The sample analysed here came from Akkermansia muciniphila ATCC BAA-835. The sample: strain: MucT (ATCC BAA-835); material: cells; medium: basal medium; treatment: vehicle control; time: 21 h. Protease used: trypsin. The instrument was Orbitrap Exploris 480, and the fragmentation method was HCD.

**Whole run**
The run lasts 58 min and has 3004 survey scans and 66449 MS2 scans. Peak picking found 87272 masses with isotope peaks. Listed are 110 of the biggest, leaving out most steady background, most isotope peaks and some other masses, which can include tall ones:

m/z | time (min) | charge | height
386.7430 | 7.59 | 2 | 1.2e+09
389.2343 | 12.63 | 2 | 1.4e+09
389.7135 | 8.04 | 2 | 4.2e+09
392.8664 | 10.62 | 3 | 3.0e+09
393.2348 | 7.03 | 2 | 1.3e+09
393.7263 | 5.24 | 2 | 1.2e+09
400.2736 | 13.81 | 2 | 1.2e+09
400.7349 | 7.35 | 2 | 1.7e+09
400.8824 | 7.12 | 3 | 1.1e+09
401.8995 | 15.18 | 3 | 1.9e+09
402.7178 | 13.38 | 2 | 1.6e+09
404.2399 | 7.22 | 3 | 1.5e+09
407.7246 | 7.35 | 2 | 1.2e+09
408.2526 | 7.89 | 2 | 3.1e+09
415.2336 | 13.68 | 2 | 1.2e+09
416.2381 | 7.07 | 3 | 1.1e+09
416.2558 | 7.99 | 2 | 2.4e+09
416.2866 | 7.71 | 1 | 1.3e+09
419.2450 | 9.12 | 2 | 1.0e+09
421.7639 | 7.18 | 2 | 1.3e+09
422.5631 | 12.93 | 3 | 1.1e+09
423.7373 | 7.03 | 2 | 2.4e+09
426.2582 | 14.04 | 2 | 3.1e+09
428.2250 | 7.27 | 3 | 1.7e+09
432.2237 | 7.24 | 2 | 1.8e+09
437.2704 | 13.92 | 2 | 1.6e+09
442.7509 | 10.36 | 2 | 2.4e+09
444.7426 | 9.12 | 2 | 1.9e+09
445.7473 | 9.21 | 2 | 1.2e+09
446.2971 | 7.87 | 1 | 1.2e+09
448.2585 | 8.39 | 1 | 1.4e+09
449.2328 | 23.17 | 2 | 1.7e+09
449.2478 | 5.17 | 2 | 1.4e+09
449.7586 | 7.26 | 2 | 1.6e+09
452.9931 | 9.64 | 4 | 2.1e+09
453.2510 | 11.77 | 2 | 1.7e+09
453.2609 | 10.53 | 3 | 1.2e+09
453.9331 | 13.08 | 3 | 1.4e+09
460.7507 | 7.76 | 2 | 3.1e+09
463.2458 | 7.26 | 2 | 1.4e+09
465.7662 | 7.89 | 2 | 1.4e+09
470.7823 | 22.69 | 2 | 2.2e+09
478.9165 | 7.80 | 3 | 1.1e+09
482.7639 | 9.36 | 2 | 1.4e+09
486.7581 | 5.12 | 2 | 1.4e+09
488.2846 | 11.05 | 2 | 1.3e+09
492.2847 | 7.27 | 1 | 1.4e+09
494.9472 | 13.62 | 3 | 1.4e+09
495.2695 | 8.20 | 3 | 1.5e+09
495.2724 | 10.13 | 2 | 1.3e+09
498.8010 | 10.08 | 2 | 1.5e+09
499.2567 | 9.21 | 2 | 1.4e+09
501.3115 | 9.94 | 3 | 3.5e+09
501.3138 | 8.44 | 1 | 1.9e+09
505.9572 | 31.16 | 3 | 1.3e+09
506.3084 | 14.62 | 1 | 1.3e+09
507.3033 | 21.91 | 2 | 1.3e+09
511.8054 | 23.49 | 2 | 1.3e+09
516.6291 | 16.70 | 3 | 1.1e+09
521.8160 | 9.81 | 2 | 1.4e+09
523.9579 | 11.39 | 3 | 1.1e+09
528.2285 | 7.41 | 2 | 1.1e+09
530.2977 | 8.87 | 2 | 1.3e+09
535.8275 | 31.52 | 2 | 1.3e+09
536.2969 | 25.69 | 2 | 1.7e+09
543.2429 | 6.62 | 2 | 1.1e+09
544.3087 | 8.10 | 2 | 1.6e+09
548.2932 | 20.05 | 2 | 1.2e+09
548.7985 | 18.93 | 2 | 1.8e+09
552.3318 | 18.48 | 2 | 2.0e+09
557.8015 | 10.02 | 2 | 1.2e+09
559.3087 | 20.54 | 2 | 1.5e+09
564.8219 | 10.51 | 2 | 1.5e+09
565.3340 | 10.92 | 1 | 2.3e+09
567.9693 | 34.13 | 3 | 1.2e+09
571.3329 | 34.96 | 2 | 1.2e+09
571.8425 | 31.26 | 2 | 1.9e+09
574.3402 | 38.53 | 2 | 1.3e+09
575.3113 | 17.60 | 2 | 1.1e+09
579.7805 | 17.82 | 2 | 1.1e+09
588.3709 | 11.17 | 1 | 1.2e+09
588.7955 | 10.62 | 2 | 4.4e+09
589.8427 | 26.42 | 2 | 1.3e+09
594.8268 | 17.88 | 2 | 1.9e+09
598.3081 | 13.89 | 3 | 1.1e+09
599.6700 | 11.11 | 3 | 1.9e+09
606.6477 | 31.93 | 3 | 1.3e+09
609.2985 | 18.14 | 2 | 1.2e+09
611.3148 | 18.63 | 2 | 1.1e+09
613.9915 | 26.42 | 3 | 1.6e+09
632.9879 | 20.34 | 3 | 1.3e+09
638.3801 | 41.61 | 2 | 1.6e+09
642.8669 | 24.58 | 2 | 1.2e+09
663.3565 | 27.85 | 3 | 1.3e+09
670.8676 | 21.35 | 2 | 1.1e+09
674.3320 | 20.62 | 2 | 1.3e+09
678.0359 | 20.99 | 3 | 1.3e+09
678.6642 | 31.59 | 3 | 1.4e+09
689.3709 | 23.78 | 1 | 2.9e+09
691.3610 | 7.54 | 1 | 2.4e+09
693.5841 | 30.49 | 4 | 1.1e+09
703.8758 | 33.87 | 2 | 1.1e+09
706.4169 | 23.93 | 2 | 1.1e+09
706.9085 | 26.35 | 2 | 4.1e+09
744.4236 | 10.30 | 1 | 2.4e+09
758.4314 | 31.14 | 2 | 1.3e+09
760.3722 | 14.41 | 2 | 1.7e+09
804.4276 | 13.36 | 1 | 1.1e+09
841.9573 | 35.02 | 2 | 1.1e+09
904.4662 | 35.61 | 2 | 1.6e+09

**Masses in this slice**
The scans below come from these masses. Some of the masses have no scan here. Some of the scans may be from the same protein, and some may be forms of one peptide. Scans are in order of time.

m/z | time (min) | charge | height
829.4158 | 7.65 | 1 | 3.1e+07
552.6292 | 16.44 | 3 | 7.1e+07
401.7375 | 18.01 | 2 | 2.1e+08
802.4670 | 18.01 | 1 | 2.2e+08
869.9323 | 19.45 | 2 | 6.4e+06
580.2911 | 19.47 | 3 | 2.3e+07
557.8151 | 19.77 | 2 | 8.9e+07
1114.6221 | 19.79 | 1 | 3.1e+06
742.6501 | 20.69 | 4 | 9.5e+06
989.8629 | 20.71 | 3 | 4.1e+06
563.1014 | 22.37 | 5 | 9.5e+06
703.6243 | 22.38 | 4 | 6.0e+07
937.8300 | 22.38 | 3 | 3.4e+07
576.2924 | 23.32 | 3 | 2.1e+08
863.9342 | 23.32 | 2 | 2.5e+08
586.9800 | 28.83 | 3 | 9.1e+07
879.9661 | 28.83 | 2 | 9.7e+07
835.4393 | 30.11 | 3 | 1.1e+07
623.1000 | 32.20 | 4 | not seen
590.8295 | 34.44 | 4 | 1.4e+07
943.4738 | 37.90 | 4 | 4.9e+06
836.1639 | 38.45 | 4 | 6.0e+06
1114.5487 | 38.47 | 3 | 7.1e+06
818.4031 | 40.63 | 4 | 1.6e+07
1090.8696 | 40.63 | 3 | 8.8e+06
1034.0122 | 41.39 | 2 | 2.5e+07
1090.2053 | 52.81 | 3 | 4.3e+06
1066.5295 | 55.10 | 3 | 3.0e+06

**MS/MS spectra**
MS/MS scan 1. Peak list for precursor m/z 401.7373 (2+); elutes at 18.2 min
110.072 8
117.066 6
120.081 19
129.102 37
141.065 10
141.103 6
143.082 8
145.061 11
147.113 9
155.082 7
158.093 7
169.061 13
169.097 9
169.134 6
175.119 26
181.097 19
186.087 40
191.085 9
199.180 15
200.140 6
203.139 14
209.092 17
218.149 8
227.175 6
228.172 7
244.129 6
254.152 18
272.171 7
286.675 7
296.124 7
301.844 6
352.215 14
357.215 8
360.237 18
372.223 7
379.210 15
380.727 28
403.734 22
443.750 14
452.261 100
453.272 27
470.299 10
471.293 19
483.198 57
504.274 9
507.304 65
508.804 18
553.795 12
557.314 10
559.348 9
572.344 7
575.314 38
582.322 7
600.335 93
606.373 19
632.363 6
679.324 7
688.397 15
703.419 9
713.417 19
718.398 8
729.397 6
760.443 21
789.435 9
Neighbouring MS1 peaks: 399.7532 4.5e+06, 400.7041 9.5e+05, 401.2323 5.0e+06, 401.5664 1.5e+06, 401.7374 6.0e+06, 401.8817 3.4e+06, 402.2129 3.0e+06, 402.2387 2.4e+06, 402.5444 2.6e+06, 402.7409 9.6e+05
Assigned peaks:
ion	m/z
y2	203.139
y5	559.348
b2	145.061
b3	244.129
b4	372.223
b5	471.293
b6	600.335
b7	713.417
b7^2+	357.215
b6-H2O	582.322
a2	117.066
a6	572.344
Call: SGVKVELA
Match probability: 0.99
Other contenders: none in contention
Further peaks fit a co-eluting peptide: QPSMGPVFGRK (3+), giving y1 147.113, y3 360.237, y4 507.304, y5 606.373, y7 760.443

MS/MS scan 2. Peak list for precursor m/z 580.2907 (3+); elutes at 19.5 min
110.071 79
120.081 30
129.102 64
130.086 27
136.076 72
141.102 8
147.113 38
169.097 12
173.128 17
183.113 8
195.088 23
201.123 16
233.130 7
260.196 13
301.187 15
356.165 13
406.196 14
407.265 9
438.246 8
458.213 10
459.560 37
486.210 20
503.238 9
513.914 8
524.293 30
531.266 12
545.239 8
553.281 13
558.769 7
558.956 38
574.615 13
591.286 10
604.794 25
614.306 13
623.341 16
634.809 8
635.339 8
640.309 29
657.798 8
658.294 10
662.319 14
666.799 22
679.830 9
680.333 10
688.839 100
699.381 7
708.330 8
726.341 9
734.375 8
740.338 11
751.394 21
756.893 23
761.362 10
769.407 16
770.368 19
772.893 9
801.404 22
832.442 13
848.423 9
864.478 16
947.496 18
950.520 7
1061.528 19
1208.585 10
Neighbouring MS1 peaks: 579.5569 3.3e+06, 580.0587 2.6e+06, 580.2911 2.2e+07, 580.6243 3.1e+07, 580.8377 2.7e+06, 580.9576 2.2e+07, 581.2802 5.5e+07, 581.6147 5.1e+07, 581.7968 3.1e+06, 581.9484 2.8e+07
Assigned peaks:
ion	m/z
y1	147.113
y2	260.196
y3	407.265
y5	623.341
y6	751.394
y7	864.478
y13^2+	772.893
y14^2+	801.404
b2	195.088
b5	486.210
b6	614.306
b10^2+	558.769
b12^2+	666.799
b13^2+	740.338
y1-H2O	129.102
y1-NH3	130.086
y6-NH3	734.375
y14-CH4SO^2+	769.407
b7-NH3^2+	356.165
b12-H2O^2+	657.798
b12-NH3^2+	658.294
a5	458.213
precursor-CH4SO^3+	558.956
precursor-NH3^3+	574.615
imm H	110.071
imm F	120.081
imm Y	136.076
Call: HGAGYKNM[Oxidation]LQSEFIK
Match probability: 0.99
Other contenders: none in contention
Further peaks fit a co-eluting peptide: VTYPAFNDGSHIHGPK (3+), giving b2 201.123, y3 301.187, y4 438.246, y8 832.442, y11 1208.585

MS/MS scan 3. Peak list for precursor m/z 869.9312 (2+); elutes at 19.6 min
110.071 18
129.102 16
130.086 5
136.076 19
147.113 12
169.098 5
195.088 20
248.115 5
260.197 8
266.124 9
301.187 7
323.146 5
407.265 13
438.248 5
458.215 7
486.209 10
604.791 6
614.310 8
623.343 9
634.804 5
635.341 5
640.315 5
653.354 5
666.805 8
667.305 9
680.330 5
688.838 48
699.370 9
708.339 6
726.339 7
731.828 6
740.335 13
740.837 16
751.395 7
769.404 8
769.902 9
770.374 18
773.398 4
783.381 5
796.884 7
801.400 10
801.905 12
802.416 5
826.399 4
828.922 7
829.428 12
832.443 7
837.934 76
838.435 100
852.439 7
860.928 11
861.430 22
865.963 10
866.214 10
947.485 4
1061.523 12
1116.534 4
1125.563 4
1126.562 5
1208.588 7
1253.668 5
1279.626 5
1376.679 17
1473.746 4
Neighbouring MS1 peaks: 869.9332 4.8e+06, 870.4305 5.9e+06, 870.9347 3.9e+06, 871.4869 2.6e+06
The same neutral mass as scan 2, at another charge and at about the same time. The peaks in common include scan 2's b12^2+, b13^2+, y1, y2, y3, y5, y6 and y14^2+.
Assigned peaks:
ion	m/z
y1	147.113
y2	260.197
y3	407.265
y5	623.343
y6	751.395
y9	1125.563
y10	1253.668
y12	1473.746
y14^2+	801.400
b2	195.088
b3	266.124
b4	323.146
b5	486.209
b6	614.310
b10	1116.534
b12^2+	666.805
b13^2+	740.335
b14^2+	796.884
y1-H2O	129.102
y1-NH3	130.086
y14-CH4SO^2+	769.404
b3-H2O	248.115
b13-NH3^2+	731.828
a5	458.215
precursor-CH4SO^2+	837.934
precursor-H2O^2+	860.928
precursor-NH3^2+	861.430
imm H	110.071
imm Y	136.076
b12^2+ M+1	667.305
b13^2+ M+1	740.837
y14-CH4SO^2+ M+1	769.902
y14^2+ M+1	801.905
precursor-CH4SO^2+ M+1	838.435
y9 M+1	1126.562
Call: HGAGYKNM[Oxidation]LQSEFIK
Match probability: 0.99
Other contenders: none in contention
Further peaks fit a co-eluting peptide: VTYPAFNDGSHIHGPK (2+), giving y3 301.187, y4 438.248, y8 832.443, y11 1208.588, y12 1279.626, y13 1376.679

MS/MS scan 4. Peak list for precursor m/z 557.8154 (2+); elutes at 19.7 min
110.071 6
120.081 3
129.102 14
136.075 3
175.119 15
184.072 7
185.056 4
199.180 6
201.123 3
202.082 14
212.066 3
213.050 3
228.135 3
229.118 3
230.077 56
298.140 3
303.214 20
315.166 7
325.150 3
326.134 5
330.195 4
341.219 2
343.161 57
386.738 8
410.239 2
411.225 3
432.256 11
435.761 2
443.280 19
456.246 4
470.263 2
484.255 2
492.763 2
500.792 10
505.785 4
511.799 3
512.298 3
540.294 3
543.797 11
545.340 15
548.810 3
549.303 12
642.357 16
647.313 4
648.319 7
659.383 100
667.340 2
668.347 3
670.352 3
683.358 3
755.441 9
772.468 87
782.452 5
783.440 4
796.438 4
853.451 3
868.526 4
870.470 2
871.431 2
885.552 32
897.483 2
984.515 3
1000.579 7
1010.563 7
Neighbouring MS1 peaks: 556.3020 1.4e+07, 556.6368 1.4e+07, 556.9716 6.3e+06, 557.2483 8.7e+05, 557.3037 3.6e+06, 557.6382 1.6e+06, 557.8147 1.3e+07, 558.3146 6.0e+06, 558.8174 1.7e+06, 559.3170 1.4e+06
Assigned peaks:
ion	m/z
y1	175.119
y2	303.214
y3	432.256
y4	545.340
y5	659.383
y5^2+	330.195
y6	772.468
y6^2+	386.738
y7	885.552
y7^2+	443.280
y8	1000.579
y8^2+	500.792
b2	230.077
b3	343.161
b4	456.246
y5-NH3	642.357
y6-NH3	755.441
y7-NH3	868.526
b2-H2O	212.066
b2-NH3	213.050
b3-H2O	325.150
b3-NH3	326.134
a2	202.082
a3	315.166
precursor-H2O^2+	548.810
precursor-NH3^2+	549.303
internal DL-CO	201.123
internal IN	228.135
internal DL	229.118
internal LIN	341.219
internal INLE	470.263
Call: NDLINLEKR
Match probability: 0.99
Other contenders: none in contention

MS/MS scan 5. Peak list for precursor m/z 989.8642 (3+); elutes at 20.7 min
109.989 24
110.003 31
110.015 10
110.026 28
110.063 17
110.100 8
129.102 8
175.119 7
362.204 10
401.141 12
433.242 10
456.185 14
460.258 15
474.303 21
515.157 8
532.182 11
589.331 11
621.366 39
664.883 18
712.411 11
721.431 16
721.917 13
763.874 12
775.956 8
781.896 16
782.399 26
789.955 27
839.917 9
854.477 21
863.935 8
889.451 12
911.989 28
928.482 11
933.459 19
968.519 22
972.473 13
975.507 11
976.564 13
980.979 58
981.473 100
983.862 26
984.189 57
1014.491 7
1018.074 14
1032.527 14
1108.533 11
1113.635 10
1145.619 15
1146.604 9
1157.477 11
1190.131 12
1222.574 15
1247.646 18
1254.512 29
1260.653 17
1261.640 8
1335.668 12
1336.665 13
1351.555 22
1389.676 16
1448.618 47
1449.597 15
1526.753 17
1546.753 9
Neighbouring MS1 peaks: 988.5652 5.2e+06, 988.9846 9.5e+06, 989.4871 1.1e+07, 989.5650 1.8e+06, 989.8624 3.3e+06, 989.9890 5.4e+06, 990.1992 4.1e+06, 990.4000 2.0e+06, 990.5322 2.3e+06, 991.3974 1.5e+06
Assigned peaks:
ion	m/z
y1	175.119
y4	474.303
y5	589.331
y8	933.459
y9	1032.527
y10	1145.619
y11	1260.653
y12	1389.676
y13	1526.753
y13^2+	763.874
y15^2+	863.935
b10	976.564
b11	1113.635
b12^2+	621.366
b13^2+	664.883
b14^2+	721.431
b15^2+	789.955
b16^2+	854.477
b17^2+	911.989
b18^2+	968.519
b19^2+	1018.074
b22^2+	1190.131
b23^2+	1247.646
b14-H2O^2+	712.411
precursor-H2O^3+	983.862
precursor-NH3^3+	984.189
Call: RVHGGALALTHKSLHEDIVTQDDVSIR
Match probability: 0.99
Other contenders: none in contention
Further peaks fit a co-eluting peptide: GNNDMPPPPAPAQEEGDDE (2+), giving b4 401.141, b5 532.182, y12 1254.512, y14 1448.618

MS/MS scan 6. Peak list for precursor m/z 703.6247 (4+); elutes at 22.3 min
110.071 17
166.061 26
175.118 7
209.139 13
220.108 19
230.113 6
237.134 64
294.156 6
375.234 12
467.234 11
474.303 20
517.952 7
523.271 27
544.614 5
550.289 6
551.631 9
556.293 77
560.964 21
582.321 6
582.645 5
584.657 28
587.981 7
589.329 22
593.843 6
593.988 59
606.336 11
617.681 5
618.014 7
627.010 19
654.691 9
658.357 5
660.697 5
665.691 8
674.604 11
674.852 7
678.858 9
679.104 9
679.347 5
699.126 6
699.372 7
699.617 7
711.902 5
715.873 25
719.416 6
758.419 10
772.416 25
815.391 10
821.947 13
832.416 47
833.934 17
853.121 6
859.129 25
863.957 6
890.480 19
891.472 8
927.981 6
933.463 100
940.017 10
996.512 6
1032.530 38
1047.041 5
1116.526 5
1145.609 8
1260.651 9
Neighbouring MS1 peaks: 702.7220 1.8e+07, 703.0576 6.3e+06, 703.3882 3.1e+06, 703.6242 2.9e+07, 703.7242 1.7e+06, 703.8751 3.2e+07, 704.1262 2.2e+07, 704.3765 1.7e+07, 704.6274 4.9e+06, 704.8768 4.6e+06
Compared with scan 5, this peptide measures about 156.10 Da lighter. The peaks in common include that scan's y1, y4, y5, y8, y9, y10 and y11. Shifted by that mass, divided by the ion's charge: scan 5's b15^2+ to 711.902 (b14^2+ here), b17^2+ to 833.934 (b16^2+ here), b18^2+ to 890.480 (b17^2+ here), b19^2+ to 940.017 (b18^2+ here).
Assigned peaks:
ion	m/z
y1	175.118
y3	375.234
y4	474.303
y5	589.329
y7	832.416
y8	933.463
y8^2+	467.234
y9	1032.530
y10	1145.609
y11	1260.651
y16^2+	927.981
y17^2+	996.512
y18^2+	1047.041
y24^3+	859.129
y25^4+	678.858
b2	237.134
b3	294.156
b7	606.336
b8	719.416
b14^2+	711.902
b15^3+	517.952
b16^2+	833.934
b16^3+	556.293
b17^2+	890.480
b17^3+	593.988
b18^2+	940.017
b18^3+	627.010
b19^3+	660.697
y7-NH3	815.391
a2	209.139
precursor-H2O^4+	699.126
precursor-NH3^4+	699.372
internal TQ	230.113
imm H	110.071
y25^4+ M+1	679.104
precursor-NH3^4+ M+1	699.617
Call: VHGGALALTHKSLHEDIVTQDDVSIR
Match probability: 0.99
Other contenders: none in contention

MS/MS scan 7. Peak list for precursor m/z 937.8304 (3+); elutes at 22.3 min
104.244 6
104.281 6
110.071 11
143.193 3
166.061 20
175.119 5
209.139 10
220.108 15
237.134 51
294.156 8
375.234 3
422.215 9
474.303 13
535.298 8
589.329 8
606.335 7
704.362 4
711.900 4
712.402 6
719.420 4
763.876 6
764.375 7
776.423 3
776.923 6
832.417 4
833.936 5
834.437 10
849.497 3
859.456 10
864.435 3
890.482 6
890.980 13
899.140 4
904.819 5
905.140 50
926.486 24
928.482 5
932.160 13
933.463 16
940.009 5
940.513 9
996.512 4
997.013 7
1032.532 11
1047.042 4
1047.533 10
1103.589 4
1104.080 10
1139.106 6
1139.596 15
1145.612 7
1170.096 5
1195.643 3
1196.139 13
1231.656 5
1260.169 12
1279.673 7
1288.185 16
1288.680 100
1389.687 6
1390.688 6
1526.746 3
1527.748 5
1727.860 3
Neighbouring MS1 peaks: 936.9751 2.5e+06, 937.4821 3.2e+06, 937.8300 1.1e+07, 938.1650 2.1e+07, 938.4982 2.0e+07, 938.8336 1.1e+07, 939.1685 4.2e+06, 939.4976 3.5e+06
The same neutral mass as scan 6, in a different charge state and at about the same time. Recurring here: that scan's y4, y5, y7, y8, y9, y10, y17^2+ and y18^2+.
Assigned peaks:
ion	m/z
y1	175.119
y3	375.234
y4	474.303
y5	589.329
y6	704.362
y7	832.417
y8	933.463
y9	1032.532
y10	1145.612
y12	1389.687
y13	1526.746
y13^2+	763.876
y17^2+	996.512
y18^2+	1047.042
y20^2+	1139.106
y21^2+	1195.643
y24^2+	1288.185
b2	237.134
b3	294.156
b5	422.215
b6	535.298
b7	606.335
b8	719.420
b14^2+	711.900
b15^2+	776.423
b16^2+	833.936
b17^2+	890.482
b18^2+	940.009
y24-NH3^2+	1279.673
a2	209.139
precursor-NH3^3+	932.160
imm H	110.071
b14^2+ M+1	712.402
y13^2+ M+1	764.375
b16^2+ M+1	834.437
b18^2+ M+1	940.513
y17^2+ M+1	997.013
y12 M+1	1390.688
y13 M+1	1527.748
Call: VHGGALALTHKSLHEDIVTQDDVSIR
Match probability: 0.99
Other contenders: none in contention

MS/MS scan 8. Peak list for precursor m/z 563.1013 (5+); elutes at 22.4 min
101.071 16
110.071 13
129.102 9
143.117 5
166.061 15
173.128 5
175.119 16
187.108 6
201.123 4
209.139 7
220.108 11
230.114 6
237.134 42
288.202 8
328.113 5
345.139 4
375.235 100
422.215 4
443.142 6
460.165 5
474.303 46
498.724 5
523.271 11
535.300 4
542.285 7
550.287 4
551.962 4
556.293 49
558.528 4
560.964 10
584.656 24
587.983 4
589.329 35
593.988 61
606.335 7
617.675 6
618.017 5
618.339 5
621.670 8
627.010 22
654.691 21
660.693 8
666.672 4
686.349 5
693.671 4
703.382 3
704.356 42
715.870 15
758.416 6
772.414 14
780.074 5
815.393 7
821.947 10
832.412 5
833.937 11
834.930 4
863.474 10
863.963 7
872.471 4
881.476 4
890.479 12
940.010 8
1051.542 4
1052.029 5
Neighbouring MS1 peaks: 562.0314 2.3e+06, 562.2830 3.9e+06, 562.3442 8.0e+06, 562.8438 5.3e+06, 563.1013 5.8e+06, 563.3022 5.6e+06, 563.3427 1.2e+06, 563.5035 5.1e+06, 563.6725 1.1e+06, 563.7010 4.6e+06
Same neutral mass as scan 6, in a different charge state and at about the same time. Recurring here: that scan's b18^2+, b18^3+, b19^3+, y1, y3, y4, y5 and y7.
Assigned peaks:
ion	m/z
y1	175.119
y2	288.202
y3	375.235
y4	474.303
y5	589.329
y6	704.356
y7	832.412
b2	237.134
b5	422.215
b6	535.300
b7	606.335
b16^2+	833.937
b16^3+	556.293
b17^2+	890.479
b17^3+	593.988
b18^2+	940.010
b18^3+	627.010
b19^3+	660.693
b20^3+	703.382
y6-H2O	686.349
y7-NH3	815.393
b17-H2O^2+	881.476
a2	209.139
internal SL-CO	173.128
internal VS	187.108
internal SL	201.123
internal TQ	230.114
internal TQD	345.139
internal TQDD	460.165
imm Q	101.071
imm H	110.071
Call: VHGGALALTHKSLHEDIVTQDDVSIR
Match probability: 0.99
Other contenders: none in contention

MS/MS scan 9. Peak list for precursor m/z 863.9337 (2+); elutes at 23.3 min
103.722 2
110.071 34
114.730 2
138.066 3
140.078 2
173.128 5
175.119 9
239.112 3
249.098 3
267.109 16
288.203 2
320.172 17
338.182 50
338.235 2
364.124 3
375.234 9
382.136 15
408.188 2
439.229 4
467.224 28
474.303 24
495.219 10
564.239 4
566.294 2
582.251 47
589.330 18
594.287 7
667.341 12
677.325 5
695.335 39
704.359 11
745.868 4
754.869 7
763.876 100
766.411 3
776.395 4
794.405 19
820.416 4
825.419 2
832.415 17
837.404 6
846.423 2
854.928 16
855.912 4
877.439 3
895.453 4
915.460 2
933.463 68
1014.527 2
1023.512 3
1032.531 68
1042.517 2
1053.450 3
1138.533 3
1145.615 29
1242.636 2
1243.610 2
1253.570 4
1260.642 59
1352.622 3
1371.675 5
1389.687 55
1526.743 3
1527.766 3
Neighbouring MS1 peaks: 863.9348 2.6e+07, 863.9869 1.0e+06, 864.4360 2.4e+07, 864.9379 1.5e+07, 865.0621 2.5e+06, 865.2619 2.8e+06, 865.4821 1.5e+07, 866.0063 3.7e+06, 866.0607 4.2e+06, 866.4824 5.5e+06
Relative to scan 7, this peptide measures about 1084.62 Da lighter. Shared peaks include that scan's y6, y7, y8, y9, y10, y12, y13 and y13^2+.
Assigned peaks:
ion	m/z
y1	175.119
y2	288.203
y3	375.234
y4	474.303
y5	589.330
y6	704.359
y7	832.415
y8	933.463
y9	1032.531
y10	1145.615
y11	1260.642
y12	1389.687
y13	1526.743
y13^2+	763.876
y14^2+	820.416
b3	338.182
b4	467.224
b5	582.251
b6	695.335
b7	794.405
b8	895.453
b9	1023.512
b10	1138.533
b11	1253.570
b12	1352.622
y8-H2O	915.460
y9-H2O	1014.527
y11-H2O	1242.636
y11-NH3	1243.610
y12-H2O	1371.675
y13-H2O^2+	754.869
b3-H2O	320.172
b5-H2O	564.239
b6-H2O	677.325
b7-H2O	776.395
b8-H2O	877.439
b8-H2O^2+	439.229
a2	173.128
a6	667.341
a7	766.411
precursor-H2O^2+	854.928
internal HE-CO	239.112
internal HE-H2O	249.098
internal HE	267.109
internal HED-H2O	364.124
internal HED	382.136
internal LHED	495.219
imm H	110.071
Call: SLHEDIVTQDDVSIR
Match probability: 0.99
Other contenders: none in contention

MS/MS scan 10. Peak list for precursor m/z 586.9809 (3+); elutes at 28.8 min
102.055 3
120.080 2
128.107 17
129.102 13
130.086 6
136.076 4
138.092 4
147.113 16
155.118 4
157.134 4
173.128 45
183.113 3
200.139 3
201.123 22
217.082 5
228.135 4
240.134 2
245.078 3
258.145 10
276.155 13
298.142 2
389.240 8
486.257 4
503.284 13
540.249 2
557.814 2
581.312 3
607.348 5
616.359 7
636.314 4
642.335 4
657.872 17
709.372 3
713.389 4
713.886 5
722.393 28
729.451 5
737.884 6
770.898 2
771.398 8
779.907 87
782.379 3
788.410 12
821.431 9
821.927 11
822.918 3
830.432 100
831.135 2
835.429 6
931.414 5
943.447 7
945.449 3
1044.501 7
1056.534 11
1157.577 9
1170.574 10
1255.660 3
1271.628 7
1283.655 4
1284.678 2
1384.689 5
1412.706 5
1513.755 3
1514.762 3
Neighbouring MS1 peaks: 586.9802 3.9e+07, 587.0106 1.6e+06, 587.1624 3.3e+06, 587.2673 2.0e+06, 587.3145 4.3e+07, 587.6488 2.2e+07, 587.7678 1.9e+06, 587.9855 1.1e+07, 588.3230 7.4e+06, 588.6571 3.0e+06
Assigned peaks:
ion	m/z
y1	147.113
y2	276.155
y3	389.240
y4	503.284
y6	729.451
y9^2+	557.814
y10^2+	607.348
y11^2+	657.872
y12^2+	722.393
y13^2+	779.907
y14^2+	830.432
b2	201.123
y1-H2O	129.102
y1-NH3	130.086
y2-H2O	258.145
y4-NH3	486.257
y12-H2O^2+	713.389
y12-NH3^2+	713.886
y13-H2O^2+	770.898
y13-NH3^2+	771.398
y14-H2O^2+	821.431
b2-H2O	183.113
b3-H2O	298.142
a2	173.128
internal IN-CO	200.139
internal TD	217.082
internal IN	228.135
internal DE	245.078
imm E	102.055
y14-H2O^2+ M+1	821.927
Call: VTDETVRNDLINLEK
Match probability: 0.99
Other contenders: none in contention

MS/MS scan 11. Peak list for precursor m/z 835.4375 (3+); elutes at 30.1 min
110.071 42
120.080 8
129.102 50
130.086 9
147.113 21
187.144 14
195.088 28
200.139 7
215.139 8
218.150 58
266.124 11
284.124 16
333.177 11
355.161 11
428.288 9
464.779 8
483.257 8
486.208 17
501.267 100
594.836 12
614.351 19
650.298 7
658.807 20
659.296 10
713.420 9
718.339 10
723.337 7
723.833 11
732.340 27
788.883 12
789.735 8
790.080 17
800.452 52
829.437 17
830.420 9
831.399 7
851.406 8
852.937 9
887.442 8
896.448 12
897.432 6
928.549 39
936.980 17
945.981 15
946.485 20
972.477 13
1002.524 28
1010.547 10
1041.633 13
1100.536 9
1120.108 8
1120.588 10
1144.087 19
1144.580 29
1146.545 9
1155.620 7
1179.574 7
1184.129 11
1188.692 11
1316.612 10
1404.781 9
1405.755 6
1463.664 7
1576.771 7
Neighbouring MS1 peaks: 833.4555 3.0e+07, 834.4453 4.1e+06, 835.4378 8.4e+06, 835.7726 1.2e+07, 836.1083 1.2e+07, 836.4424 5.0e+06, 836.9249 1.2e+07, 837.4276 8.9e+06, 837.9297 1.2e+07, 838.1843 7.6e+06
Compared with scan 2, the neutral mass is about 765.44 Da heavier. Recurring here: that scan's b2, b5 and y1. Moved by the same mass, divided by the ion's charge: that scan's y13^2+ to 1155.620 (y21^2+ here), y14^2+ to 1184.129 (y22^2+ here).
Assigned peaks:
ion	m/z
y1	147.113
y2	218.150
y3	333.177
y5	501.267
y6	614.351
y7	713.420
y8	800.452
y9	928.549
y9^2+	464.779
y10	1041.633
y11	1188.692
y13	1404.781
y20^2+	1120.108
y21^2+	1155.620
y22^2+	1184.129
b2	195.088
b3	266.124
b5	486.208
b9	972.477
b10	1100.536
b12	1316.612
b12^2+	658.807
b13	1463.664
b13^2+	732.340
b14	1576.771
b14^2+	788.883
b15^2+	852.937
b16^2+	896.448
b17^2+	945.981
b18^2+	1002.524
b21^2+	1144.087
y1-H2O	129.102
y1-NH3	130.086
y2-H2O	200.139
y5-H2O	483.257
b12-NH3^2+	650.298
b13-H2O^2+	723.337
b13-NH3^2+	723.833
b16-H2O^2+	887.442
b17-H2O^2+	936.980
precursor-H2O^3+	829.437
internal PAD	284.124
internal PADA	355.161
internal IKSV	428.288
imm H	110.071
imm F	120.080
b17^2+ M+1	946.485
b21^2+ M+1	1144.580
Call: HGAGYKNMLQSEFIKSVIPADAK
Match probability: 0.99
Other contenders: none in contention

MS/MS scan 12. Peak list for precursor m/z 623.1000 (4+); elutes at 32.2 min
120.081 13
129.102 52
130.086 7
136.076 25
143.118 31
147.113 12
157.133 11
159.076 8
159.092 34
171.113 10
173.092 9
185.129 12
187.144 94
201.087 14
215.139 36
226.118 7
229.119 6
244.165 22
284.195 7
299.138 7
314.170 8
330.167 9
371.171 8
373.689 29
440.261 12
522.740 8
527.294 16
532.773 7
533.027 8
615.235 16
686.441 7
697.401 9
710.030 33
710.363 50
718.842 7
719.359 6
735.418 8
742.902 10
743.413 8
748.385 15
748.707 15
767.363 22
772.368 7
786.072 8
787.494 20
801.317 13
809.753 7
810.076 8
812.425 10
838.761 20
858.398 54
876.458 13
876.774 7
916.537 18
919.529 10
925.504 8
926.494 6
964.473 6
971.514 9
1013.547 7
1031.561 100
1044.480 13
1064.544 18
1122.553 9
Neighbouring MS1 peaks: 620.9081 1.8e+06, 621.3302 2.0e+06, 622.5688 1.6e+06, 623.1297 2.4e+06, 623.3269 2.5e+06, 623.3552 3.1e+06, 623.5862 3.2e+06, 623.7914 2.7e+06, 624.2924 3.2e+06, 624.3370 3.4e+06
Assigned peaks: none
Call: not identified
Several fragments fit a peptide of similar m/z: KMFEDNKLLGNFKLDGISPAPR (4+), giving y4 440.261, y5 527.294, y7 697.401, y8 812.425, y9 925.504

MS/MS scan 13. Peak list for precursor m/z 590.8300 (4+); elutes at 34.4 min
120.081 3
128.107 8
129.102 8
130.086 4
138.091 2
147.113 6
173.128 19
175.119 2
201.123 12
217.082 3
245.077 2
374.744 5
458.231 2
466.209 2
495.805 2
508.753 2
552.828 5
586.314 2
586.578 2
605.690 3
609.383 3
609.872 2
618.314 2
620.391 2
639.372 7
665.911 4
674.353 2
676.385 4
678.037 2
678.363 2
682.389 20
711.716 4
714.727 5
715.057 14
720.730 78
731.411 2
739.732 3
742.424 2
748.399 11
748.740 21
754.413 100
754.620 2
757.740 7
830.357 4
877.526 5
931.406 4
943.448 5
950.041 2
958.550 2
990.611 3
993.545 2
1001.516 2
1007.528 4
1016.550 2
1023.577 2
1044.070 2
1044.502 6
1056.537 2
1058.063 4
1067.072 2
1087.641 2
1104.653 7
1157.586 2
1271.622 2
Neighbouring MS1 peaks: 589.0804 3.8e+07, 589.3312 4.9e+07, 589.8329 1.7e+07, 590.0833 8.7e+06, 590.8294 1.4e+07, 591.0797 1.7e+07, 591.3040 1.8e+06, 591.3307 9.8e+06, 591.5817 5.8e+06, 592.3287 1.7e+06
Compared with scan 10, the neutral mass is about 601.37 Da heavier. Recurring here: that scan's b2 and y1. Shifted by that mass, divided by the ion's charge: scan 10's y2 to 877.526 (y7 here), y3 to 990.611 (y8 here), y4 to 1104.653 (y9 here), y11^2+ to 958.550 (y16^2+ here).
Assigned peaks:
ion	m/z
y1	147.113
y5	620.391
y6^2+	374.744
y7	877.526
y8	990.611
y8^2+	495.805
y9	1104.653
y9^2+	552.828
y11^2+	665.911
y15^3+	605.690
y16^2+	958.550
y16^3+	639.372
y17^3+	682.389
y18^3+	720.730
y19^3+	754.413
b2	201.123
b8^2+	458.231
y1-H2O	129.102
y1-NH3	130.086
y16-NH3^2+	950.041
a2	173.128
precursor-NH3^4+	586.578
internal TD	217.082
internal DE	245.077
imm F	120.081
Call: VTDETVRNDLINLEKRGFLK
Match probability: 0.99
Other contenders: none in contention

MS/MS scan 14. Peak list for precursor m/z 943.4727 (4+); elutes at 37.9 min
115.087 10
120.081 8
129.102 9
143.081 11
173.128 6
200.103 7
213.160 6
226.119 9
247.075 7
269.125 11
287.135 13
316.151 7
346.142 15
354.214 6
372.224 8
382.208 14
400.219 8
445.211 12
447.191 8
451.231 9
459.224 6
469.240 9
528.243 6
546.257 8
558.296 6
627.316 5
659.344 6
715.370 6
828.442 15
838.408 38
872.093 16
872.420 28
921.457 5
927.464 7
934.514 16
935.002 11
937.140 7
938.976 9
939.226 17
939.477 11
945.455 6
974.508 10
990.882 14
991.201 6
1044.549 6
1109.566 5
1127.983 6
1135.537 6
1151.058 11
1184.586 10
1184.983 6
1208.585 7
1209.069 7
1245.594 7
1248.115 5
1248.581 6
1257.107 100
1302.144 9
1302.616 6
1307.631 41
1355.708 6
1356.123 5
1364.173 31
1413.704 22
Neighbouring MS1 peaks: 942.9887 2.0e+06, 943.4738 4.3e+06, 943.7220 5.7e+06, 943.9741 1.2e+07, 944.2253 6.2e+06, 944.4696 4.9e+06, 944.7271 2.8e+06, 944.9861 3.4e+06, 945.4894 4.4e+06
Assigned peaks:
ion	m/z
y9	1109.566
y17^2+	974.508
y20^2+	1151.058
y21^2+	1208.585
y22^2+	1257.107
y22^3+	838.408
y23^2+	1307.631
y23^3+	872.093
y24^2+	1364.173
y25^2+	1413.704
b2	143.081
b3	200.103
b4	287.135
b5	400.219
b8	715.370
b10	945.455
b11	1044.549
b14	1355.708
y1-H2O	129.102
y22-H2O^2+	1248.115
y22-NH3^2+	1248.581
b4-H2O	269.125
b5-H2O	382.208
b6-H2O	469.240
b10-H2O	927.464
a2	115.087
a5	372.224
precursor-H2O^4+	938.976
precursor-NH3^4+	939.226
internal VL	213.160
internal DM	247.075
internal SID	316.151
internal DMV	346.142
internal DMVV	445.211
internal SIDM	447.191
internal IDMV	459.224
imm F	120.081
y23^3+ M+1	872.420
precursor-NH3^4+ M+1	939.477
Call: AAGSLSIDMVVLTPDCYSPKHGAGYKNMLQSEFIK
Match probability: 0.90
Other contenders: none in contention

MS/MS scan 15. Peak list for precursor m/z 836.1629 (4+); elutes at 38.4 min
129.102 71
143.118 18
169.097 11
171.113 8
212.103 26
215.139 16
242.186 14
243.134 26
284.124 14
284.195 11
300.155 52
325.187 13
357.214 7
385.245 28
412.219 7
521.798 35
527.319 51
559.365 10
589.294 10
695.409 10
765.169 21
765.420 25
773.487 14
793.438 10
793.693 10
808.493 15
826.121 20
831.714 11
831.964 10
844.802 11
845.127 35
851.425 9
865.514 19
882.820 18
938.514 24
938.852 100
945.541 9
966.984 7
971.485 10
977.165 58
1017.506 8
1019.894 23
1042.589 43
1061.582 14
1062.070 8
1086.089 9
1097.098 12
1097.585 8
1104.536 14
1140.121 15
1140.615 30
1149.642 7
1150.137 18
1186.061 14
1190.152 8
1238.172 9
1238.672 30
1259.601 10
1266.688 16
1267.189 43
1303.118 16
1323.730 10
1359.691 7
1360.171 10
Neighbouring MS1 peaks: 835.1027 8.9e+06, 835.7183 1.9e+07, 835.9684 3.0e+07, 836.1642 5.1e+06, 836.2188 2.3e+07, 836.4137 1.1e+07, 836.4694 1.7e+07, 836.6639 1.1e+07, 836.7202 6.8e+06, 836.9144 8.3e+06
Assigned peaks:
ion	m/z
y6	589.294
y8	851.425
y18^2+	966.984
y19^2+	1017.506
y20^2+	1104.536
y21^2+	1186.061
y22^2+	1259.601
y23^2+	1303.118
b2	243.134
b3	300.155
y1-H2O	129.102
a2	215.139
Call: LEGIPNLSFYC[Propionamide]TGGHFDREALVYVGQDAAK
Match probability: 0.40
Other contenders: something unlisted [0.60]

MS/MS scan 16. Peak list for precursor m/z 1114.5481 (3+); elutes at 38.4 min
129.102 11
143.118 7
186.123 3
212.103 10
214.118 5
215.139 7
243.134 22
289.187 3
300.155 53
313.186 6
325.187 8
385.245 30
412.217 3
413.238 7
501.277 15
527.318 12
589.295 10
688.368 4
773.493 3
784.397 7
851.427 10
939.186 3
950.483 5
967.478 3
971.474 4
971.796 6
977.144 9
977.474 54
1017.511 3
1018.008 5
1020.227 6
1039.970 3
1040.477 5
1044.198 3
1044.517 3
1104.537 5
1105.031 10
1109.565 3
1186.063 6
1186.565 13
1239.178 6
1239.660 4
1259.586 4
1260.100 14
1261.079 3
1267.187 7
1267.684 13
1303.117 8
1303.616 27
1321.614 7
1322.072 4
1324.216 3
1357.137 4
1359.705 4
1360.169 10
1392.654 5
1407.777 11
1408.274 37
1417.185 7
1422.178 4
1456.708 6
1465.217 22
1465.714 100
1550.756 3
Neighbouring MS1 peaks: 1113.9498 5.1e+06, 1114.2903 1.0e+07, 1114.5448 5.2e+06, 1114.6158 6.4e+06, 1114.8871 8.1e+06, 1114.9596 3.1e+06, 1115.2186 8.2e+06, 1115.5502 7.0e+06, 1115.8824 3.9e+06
Assigned peaks:
ion	m/z
y3	289.187
y6	589.295
y7	688.368
y8	851.427
y9	950.483
y19^2+	1017.511
y20^2+	1104.537
y21^2+	1186.063
y22^2+	1259.586
y23^2+	1303.117
y26^2+	1465.217
b2	243.134
b3	300.155
b4	413.238
y1-H2O	129.102
y26-NH3^2+	1456.708
b12-NH3	1392.654
a2	215.139
a4	385.245
internal IPN	325.187
internal PNLS	412.217
y19^2+ M+1	1018.008
y20^2+ M+1	1105.031
y21^2+ M+1	1186.565
Call: LEGIPNLSFYC[Propionamide]TGGHFDREALVYVGQDAAK
Match probability: 0.40
Other contenders: something unlisted [0.60]

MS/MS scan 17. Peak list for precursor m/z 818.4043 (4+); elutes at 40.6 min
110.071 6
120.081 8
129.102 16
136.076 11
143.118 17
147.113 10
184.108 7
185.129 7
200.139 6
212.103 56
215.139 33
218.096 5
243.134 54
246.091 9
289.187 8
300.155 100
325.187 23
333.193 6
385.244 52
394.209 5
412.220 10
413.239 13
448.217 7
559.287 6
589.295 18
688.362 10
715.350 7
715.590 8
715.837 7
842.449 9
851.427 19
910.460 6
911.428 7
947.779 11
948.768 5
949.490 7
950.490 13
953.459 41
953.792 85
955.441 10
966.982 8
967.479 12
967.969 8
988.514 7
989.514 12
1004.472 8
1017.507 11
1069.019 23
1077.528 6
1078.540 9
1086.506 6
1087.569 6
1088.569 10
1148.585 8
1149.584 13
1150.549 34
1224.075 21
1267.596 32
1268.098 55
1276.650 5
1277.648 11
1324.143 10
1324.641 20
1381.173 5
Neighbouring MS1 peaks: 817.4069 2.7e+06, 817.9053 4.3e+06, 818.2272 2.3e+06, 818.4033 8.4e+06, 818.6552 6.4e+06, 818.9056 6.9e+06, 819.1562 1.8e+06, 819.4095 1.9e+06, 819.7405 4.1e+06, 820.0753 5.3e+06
Assigned peaks:
ion	m/z
y1	147.113
y3	289.187
y6	589.295
y7	688.362
y8	851.427
y9	950.490
y18^2+	966.982
y19^2+	1017.507
y20^2+	1069.019
y21^2+	1150.549
y22^2+	1224.075
y23^2+	1267.596
y24^2+	1324.143
y26^3+	953.459
b2	243.134
b3	300.155
b4	413.239
b18^2+	1004.472
y1-H2O	129.102
y2-H2O	200.139
a2	215.139
a4	385.244
internal PN-CO	184.108
internal AL	185.129
internal PN	212.103
internal IPN	325.187
internal PNLS	412.220
internal YVGQ	448.217
internal PNLSF	559.287
imm H	110.071
imm F	120.081
imm Y	136.076
y26^3+ M+1	953.792
y18^2+ M+1	967.479
y23^2+ M+1	1268.098
y24^2+ M+1	1324.641
Call: LEGIPNLSFYCTGGHFDREALVYVGQDAAK
Match probability: 0.99
Other contenders: none in contention

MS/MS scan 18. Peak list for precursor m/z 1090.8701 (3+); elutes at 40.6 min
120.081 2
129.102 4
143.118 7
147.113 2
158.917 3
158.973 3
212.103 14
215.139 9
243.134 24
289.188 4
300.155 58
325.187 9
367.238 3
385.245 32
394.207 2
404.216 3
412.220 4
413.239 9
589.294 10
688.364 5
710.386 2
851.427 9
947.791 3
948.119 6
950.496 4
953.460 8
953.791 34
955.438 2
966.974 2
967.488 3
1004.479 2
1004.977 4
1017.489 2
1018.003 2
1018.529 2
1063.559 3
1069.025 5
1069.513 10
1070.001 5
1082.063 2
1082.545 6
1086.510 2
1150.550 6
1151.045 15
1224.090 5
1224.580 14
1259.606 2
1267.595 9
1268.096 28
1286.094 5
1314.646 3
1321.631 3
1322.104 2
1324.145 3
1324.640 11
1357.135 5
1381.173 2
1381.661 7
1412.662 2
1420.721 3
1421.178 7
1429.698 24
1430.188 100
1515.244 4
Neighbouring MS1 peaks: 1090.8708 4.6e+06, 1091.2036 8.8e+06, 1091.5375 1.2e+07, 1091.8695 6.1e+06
Same neutral mass as scan 17, in a different charge state and at about the same time. Recurring here: scan 17's y8, y9, y18^2+, y20^2+, y21^2+, y22^2+, y23^2+ and y24^2+.
Assigned peaks:
ion	m/z
y1	147.113
y3	289.188
y4	404.216
y6	589.294
y7	688.364
y8	851.427
y9	950.496
y13^2+	710.386
y18^2+	966.974
y20^2+	1069.025
y21^2+	1150.550
y22^2+	1224.090
y23^2+	1267.595
y24^2+	1324.145
y25^2+	1381.173
y26^2+	1429.698
b2	243.134
b3	300.155
b4	413.239
b18^2+	1004.479
y1-H2O	129.102
y26-NH3^2+	1421.178
b12-NH3	1321.631
a2	215.139
a4	385.245
internal IPN	325.187
internal PNLS	412.220
imm F	120.081
b18^2+ M+1	1004.977
y21^2+ M+1	1151.045
Call: LEGIPNLSFYCTGGHFDREALVYVGQDAAK
Match probability: 0.99
Other contenders: none in contention

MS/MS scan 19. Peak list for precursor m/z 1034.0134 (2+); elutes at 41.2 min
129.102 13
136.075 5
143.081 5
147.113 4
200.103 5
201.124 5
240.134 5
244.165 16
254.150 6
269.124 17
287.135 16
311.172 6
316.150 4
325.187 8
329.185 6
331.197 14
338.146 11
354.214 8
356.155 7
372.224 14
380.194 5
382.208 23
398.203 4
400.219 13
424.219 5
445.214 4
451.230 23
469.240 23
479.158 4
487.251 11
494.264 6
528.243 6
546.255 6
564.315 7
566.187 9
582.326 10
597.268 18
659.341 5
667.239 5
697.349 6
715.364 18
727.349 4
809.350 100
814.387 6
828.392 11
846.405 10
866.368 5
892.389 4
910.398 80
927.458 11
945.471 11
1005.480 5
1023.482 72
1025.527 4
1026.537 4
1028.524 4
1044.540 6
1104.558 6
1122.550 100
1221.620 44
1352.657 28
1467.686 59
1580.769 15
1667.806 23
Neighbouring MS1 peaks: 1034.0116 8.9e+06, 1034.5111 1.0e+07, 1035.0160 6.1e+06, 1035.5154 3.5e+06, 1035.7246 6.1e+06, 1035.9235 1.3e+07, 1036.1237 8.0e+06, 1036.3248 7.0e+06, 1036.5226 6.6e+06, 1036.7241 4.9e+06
Relative to scan 14, this peptide measures about 1703.85 Da lighter. Recurring here: scan 14's b2, b3, b4, b5, b8, b10 and b11.
Assigned peaks:
ion	m/z
y1	147.113
y2	244.165
y3	331.197
y4	494.264
y5	597.268
y7	809.350
y8	910.398
y9	1023.482
y10	1122.550
y11	1221.620
y12	1352.657
y13	1467.686
y14	1580.769
y15	1667.806
b2	143.081
b3	200.103
b4	287.135
b5	400.219
b6	487.251
b8	715.364
b9	846.405
b10	945.471
b11	1044.540
y1-H2O	129.102
y8-H2O	892.389
b4-H2O	269.124
b5-H2O	382.208
b6-H2O	469.240
b7-H2O	582.326
b8-H2O	697.349
b9-H2O	828.392
b10-H2O	927.458
b11-H2O	1026.537
a5	372.224
internal SL	201.124
internal SID	316.150
internal AGSL	329.185
internal DMVV	445.214
internal PDCY	479.158
imm Y	136.075
Call: AAGSLSIDMVVLTPDCYSPK
Match probability: 0.99
Other contenders: none in contention

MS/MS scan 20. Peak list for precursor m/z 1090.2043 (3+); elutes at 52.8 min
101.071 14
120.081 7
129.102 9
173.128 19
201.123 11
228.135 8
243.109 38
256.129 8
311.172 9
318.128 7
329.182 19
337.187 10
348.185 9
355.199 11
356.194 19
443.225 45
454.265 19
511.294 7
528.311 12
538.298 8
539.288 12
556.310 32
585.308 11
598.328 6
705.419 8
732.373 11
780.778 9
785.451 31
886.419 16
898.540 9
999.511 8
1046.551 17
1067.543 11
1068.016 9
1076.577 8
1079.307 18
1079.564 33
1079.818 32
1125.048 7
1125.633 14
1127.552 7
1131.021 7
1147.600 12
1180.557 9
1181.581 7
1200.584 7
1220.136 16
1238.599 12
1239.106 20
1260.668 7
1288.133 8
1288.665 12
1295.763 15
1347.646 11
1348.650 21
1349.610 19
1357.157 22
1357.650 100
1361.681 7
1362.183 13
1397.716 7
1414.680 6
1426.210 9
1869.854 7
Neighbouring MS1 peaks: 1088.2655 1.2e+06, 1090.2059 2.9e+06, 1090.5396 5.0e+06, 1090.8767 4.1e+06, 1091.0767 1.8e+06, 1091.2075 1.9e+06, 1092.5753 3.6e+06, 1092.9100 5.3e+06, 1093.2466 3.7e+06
Assigned peaks:
ion	m/z
y3	348.185
y5	598.328
y7	886.419
y8	999.511
y9	1127.552
y11	1347.646
y24^2+	1357.157
b2	201.123
b3	329.182
b4	443.225
b5	556.310
y1-H2O	129.102
b3-H2O	311.172
b5-H2O	538.298
b5-NH3	539.288
a2	173.128
a5	528.311
internal PAS	256.129
internal PASV	355.199
internal QNI	356.194
internal PASVV	454.265
internal PASVVM	585.308
imm Q	101.071
imm F	120.081
Call: TVQNIPASVVMFIDSSTMGYQIC[Propionamide]NHINSK
Match probability: 0.40
Other contenders: something unlisted [0.60]

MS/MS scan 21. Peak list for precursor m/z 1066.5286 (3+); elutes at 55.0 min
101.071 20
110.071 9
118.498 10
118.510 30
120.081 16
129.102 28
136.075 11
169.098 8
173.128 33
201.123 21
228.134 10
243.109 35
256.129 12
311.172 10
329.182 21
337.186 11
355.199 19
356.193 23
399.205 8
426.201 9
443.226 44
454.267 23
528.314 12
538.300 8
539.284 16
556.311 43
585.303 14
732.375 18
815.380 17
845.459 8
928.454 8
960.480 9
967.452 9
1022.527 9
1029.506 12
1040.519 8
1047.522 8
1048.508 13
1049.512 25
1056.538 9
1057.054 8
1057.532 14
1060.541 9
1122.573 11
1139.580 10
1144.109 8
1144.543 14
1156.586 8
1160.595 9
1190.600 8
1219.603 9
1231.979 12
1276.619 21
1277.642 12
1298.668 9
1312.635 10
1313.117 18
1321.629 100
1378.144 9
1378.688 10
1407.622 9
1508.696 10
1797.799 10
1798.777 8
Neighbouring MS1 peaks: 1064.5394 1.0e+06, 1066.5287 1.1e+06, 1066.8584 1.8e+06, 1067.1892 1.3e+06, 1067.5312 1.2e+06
Assigned peaks:
ion	m/z
y7	815.380
y8	928.454
y9	1056.538
y10	1219.603
y11	1276.619
y13	1508.696
y16	1797.799
y20^2+	1144.543
y24^2+	1321.629
y25^2+	1378.144
b2	201.123
b3	329.182
b4	443.226
b5	556.311
y1-H2O	129.102
y24-H2O^2+	1312.635
y24-NH3^2+	1313.117
b3-H2O	311.172
b4-NH3	426.201
b5-H2O	538.300
b5-NH3	539.284
a2	173.128
a5	528.314
internal PA	169.098
internal VQ	228.134
internal QN	243.109
internal PAS	256.129
internal PASV	355.199
internal QNI	356.193
internal PASVV	454.267
imm Q	101.071
imm H	110.071
imm F	120.081
imm Y	136.075
Call: TVQNIPASVVMFIDSSTMGYQICNHINSK
Match probability: 0.90
Other contenders: none in contention

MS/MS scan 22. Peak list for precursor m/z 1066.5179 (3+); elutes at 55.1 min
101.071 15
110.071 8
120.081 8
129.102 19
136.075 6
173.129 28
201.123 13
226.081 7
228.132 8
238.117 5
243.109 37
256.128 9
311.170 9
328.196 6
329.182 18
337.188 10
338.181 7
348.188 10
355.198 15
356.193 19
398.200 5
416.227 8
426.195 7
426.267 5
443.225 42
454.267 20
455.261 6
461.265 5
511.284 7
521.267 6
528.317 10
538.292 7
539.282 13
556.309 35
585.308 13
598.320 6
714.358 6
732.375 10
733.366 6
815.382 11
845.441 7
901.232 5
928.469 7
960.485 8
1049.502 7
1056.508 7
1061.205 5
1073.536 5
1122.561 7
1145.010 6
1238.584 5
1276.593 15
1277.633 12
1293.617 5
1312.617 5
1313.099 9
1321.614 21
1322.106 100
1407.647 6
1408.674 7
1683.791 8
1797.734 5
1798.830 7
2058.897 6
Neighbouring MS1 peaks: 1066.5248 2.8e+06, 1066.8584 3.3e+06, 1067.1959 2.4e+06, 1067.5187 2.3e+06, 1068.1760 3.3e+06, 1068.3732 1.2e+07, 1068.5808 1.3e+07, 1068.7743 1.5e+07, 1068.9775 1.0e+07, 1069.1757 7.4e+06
Same precursor as scan 21 and at about the same time. Recurring here: scan 21's b2, b3, b4, b5, y7, y8, y11 and y24^2+.
Assigned peaks:
ion	m/z
y3	348.188
y4	461.265
y5	598.320
y7	815.382
y8	928.469
y9	1056.508
y11	1276.593
y12	1407.647
y24^2+	1321.614
b2	201.123
b3	329.182
b4	443.225
b5	556.309
y1-H2O	129.102
y24-H2O^2+	1312.617
y24-NH3^2+	1313.099
b3-H2O	311.170
b4-NH3	426.195
b5-H2O	538.292
b5-NH3	539.282
a2	173.129
a5	528.317
internal PAS-H2O	238.117
internal PAS	256.128
internal PASV	355.198
internal QNI	356.193
internal PASVV	454.267
internal VQNI	455.261
internal PASVVM	585.308
imm Q	101.071
imm H	110.071
imm F	120.081
imm Y	136.075
Call: TVQNIPASVVMFIDSSTMGYQICNHINSK
Match probability: 0.90
Other contenders: none in contention

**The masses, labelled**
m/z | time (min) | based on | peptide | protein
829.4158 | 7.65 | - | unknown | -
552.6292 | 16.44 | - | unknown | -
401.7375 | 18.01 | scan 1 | SGVKVELA | Transcriptional regulator, DeoR family (B2UNT6)
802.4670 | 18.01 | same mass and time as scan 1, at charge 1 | SGVKVELA | Transcriptional regulator, DeoR family (B2UNT6)
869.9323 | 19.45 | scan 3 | HGAGYKNM[Oxidation]LQSEFIK | Transcriptional regulator, DeoR family (B2UNT6)
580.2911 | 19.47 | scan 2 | HGAGYKNM[Oxidation]LQSEFIK | Transcriptional regulator, DeoR family (B2UNT6)
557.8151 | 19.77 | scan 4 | NDLINLEKR | Transcriptional regulator, DeoR family (B2UNT6)
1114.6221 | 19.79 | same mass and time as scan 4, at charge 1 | NDLINLEKR | Transcriptional regulator, DeoR family (B2UNT6)
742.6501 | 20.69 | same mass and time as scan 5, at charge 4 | RVHGGALALTHKSLHEDIVTQDDVSIR | Transcriptional regulator, DeoR family (B2UNT6)
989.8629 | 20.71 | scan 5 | RVHGGALALTHKSLHEDIVTQDDVSIR | Transcriptional regulator, DeoR family (B2UNT6)
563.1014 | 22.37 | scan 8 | VHGGALALTHKSLHEDIVTQDDVSIR | Transcriptional regulator, DeoR family (B2UNT6)
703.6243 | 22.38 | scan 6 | VHGGALALTHKSLHEDIVTQDDVSIR | Transcriptional regulator, DeoR family (B2UNT6)
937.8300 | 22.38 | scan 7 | VHGGALALTHKSLHEDIVTQDDVSIR | Transcriptional regulator, DeoR family (B2UNT6)
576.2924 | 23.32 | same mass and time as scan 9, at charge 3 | SLHEDIVTQDDVSIR | Transcriptional regulator, DeoR family (B2UNT6)
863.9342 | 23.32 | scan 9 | SLHEDIVTQDDVSIR | Transcriptional regulator, DeoR family (B2UNT6)
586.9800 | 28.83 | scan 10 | VTDETVRNDLINLEK | Transcriptional regulator, DeoR family (B2UNT6)
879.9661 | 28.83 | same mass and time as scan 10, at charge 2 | VTDETVRNDLINLEK | Transcriptional regulator, DeoR family (B2UNT6)
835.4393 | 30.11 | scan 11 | HGAGYKNMLQSEFIKSVIPADAK | Transcriptional regulator, DeoR family (B2UNT6)
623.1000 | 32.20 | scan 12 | unknown | -
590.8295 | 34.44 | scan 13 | VTDETVRNDLINLEKRGFLK | Transcriptional regulator, DeoR family (B2UNT6)
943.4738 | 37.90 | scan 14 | AAGSLSIDMVVLTPDCYSPKHGAGYKNMLQSEFIK | Transcriptional regulator, DeoR family (B2UNT6)
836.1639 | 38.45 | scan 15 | LEGIPNLSFYC[Propionamide]TGGHFDREALVYVGQDAAK (only a guess) | Transcriptional regulator, DeoR family (B2UNT6), if the peptide is right
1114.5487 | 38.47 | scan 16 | LEGIPNLSFYC[Propionamide]TGGHFDREALVYVGQDAAK (only a guess) | Transcriptional regulator, DeoR family (B2UNT6), if the peptide is right
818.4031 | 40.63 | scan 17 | LEGIPNLSFYCTGGHFDREALVYVGQDAAK | Transcriptional regulator, DeoR family (B2UNT6)
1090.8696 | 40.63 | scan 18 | LEGIPNLSFYCTGGHFDREALVYVGQDAAK | Transcriptional regulator, DeoR family (B2UNT6)
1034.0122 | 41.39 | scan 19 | AAGSLSIDMVVLTPDCYSPK | Transcriptional regulator, DeoR family (B2UNT6)
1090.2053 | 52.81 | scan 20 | TVQNIPASVVMFIDSSTMGYQIC[Propionamide]NHINSK (only a guess) | Transcriptional regulator, DeoR family (B2UNT6), if the peptide is right
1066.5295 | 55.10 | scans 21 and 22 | TVQNIPASVVMFIDSSTMGYQICNHINSK | Transcriptional regulator, DeoR family (B2UNT6)

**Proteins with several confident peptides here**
- Scans 1, 2, 3, 4, 5, 6, 7, 8, 9, 10, 11, 13, 14, 17, 18, 19, 21 and 22: 13 peptides of Transcriptional regulator, DeoR family (Amuc_0468, B2UNT6). These scans cover residues 32-78, 83-111, 126-198 and 242-249 of its 249 residues. Scans 15, 16 and 20 may belong here too.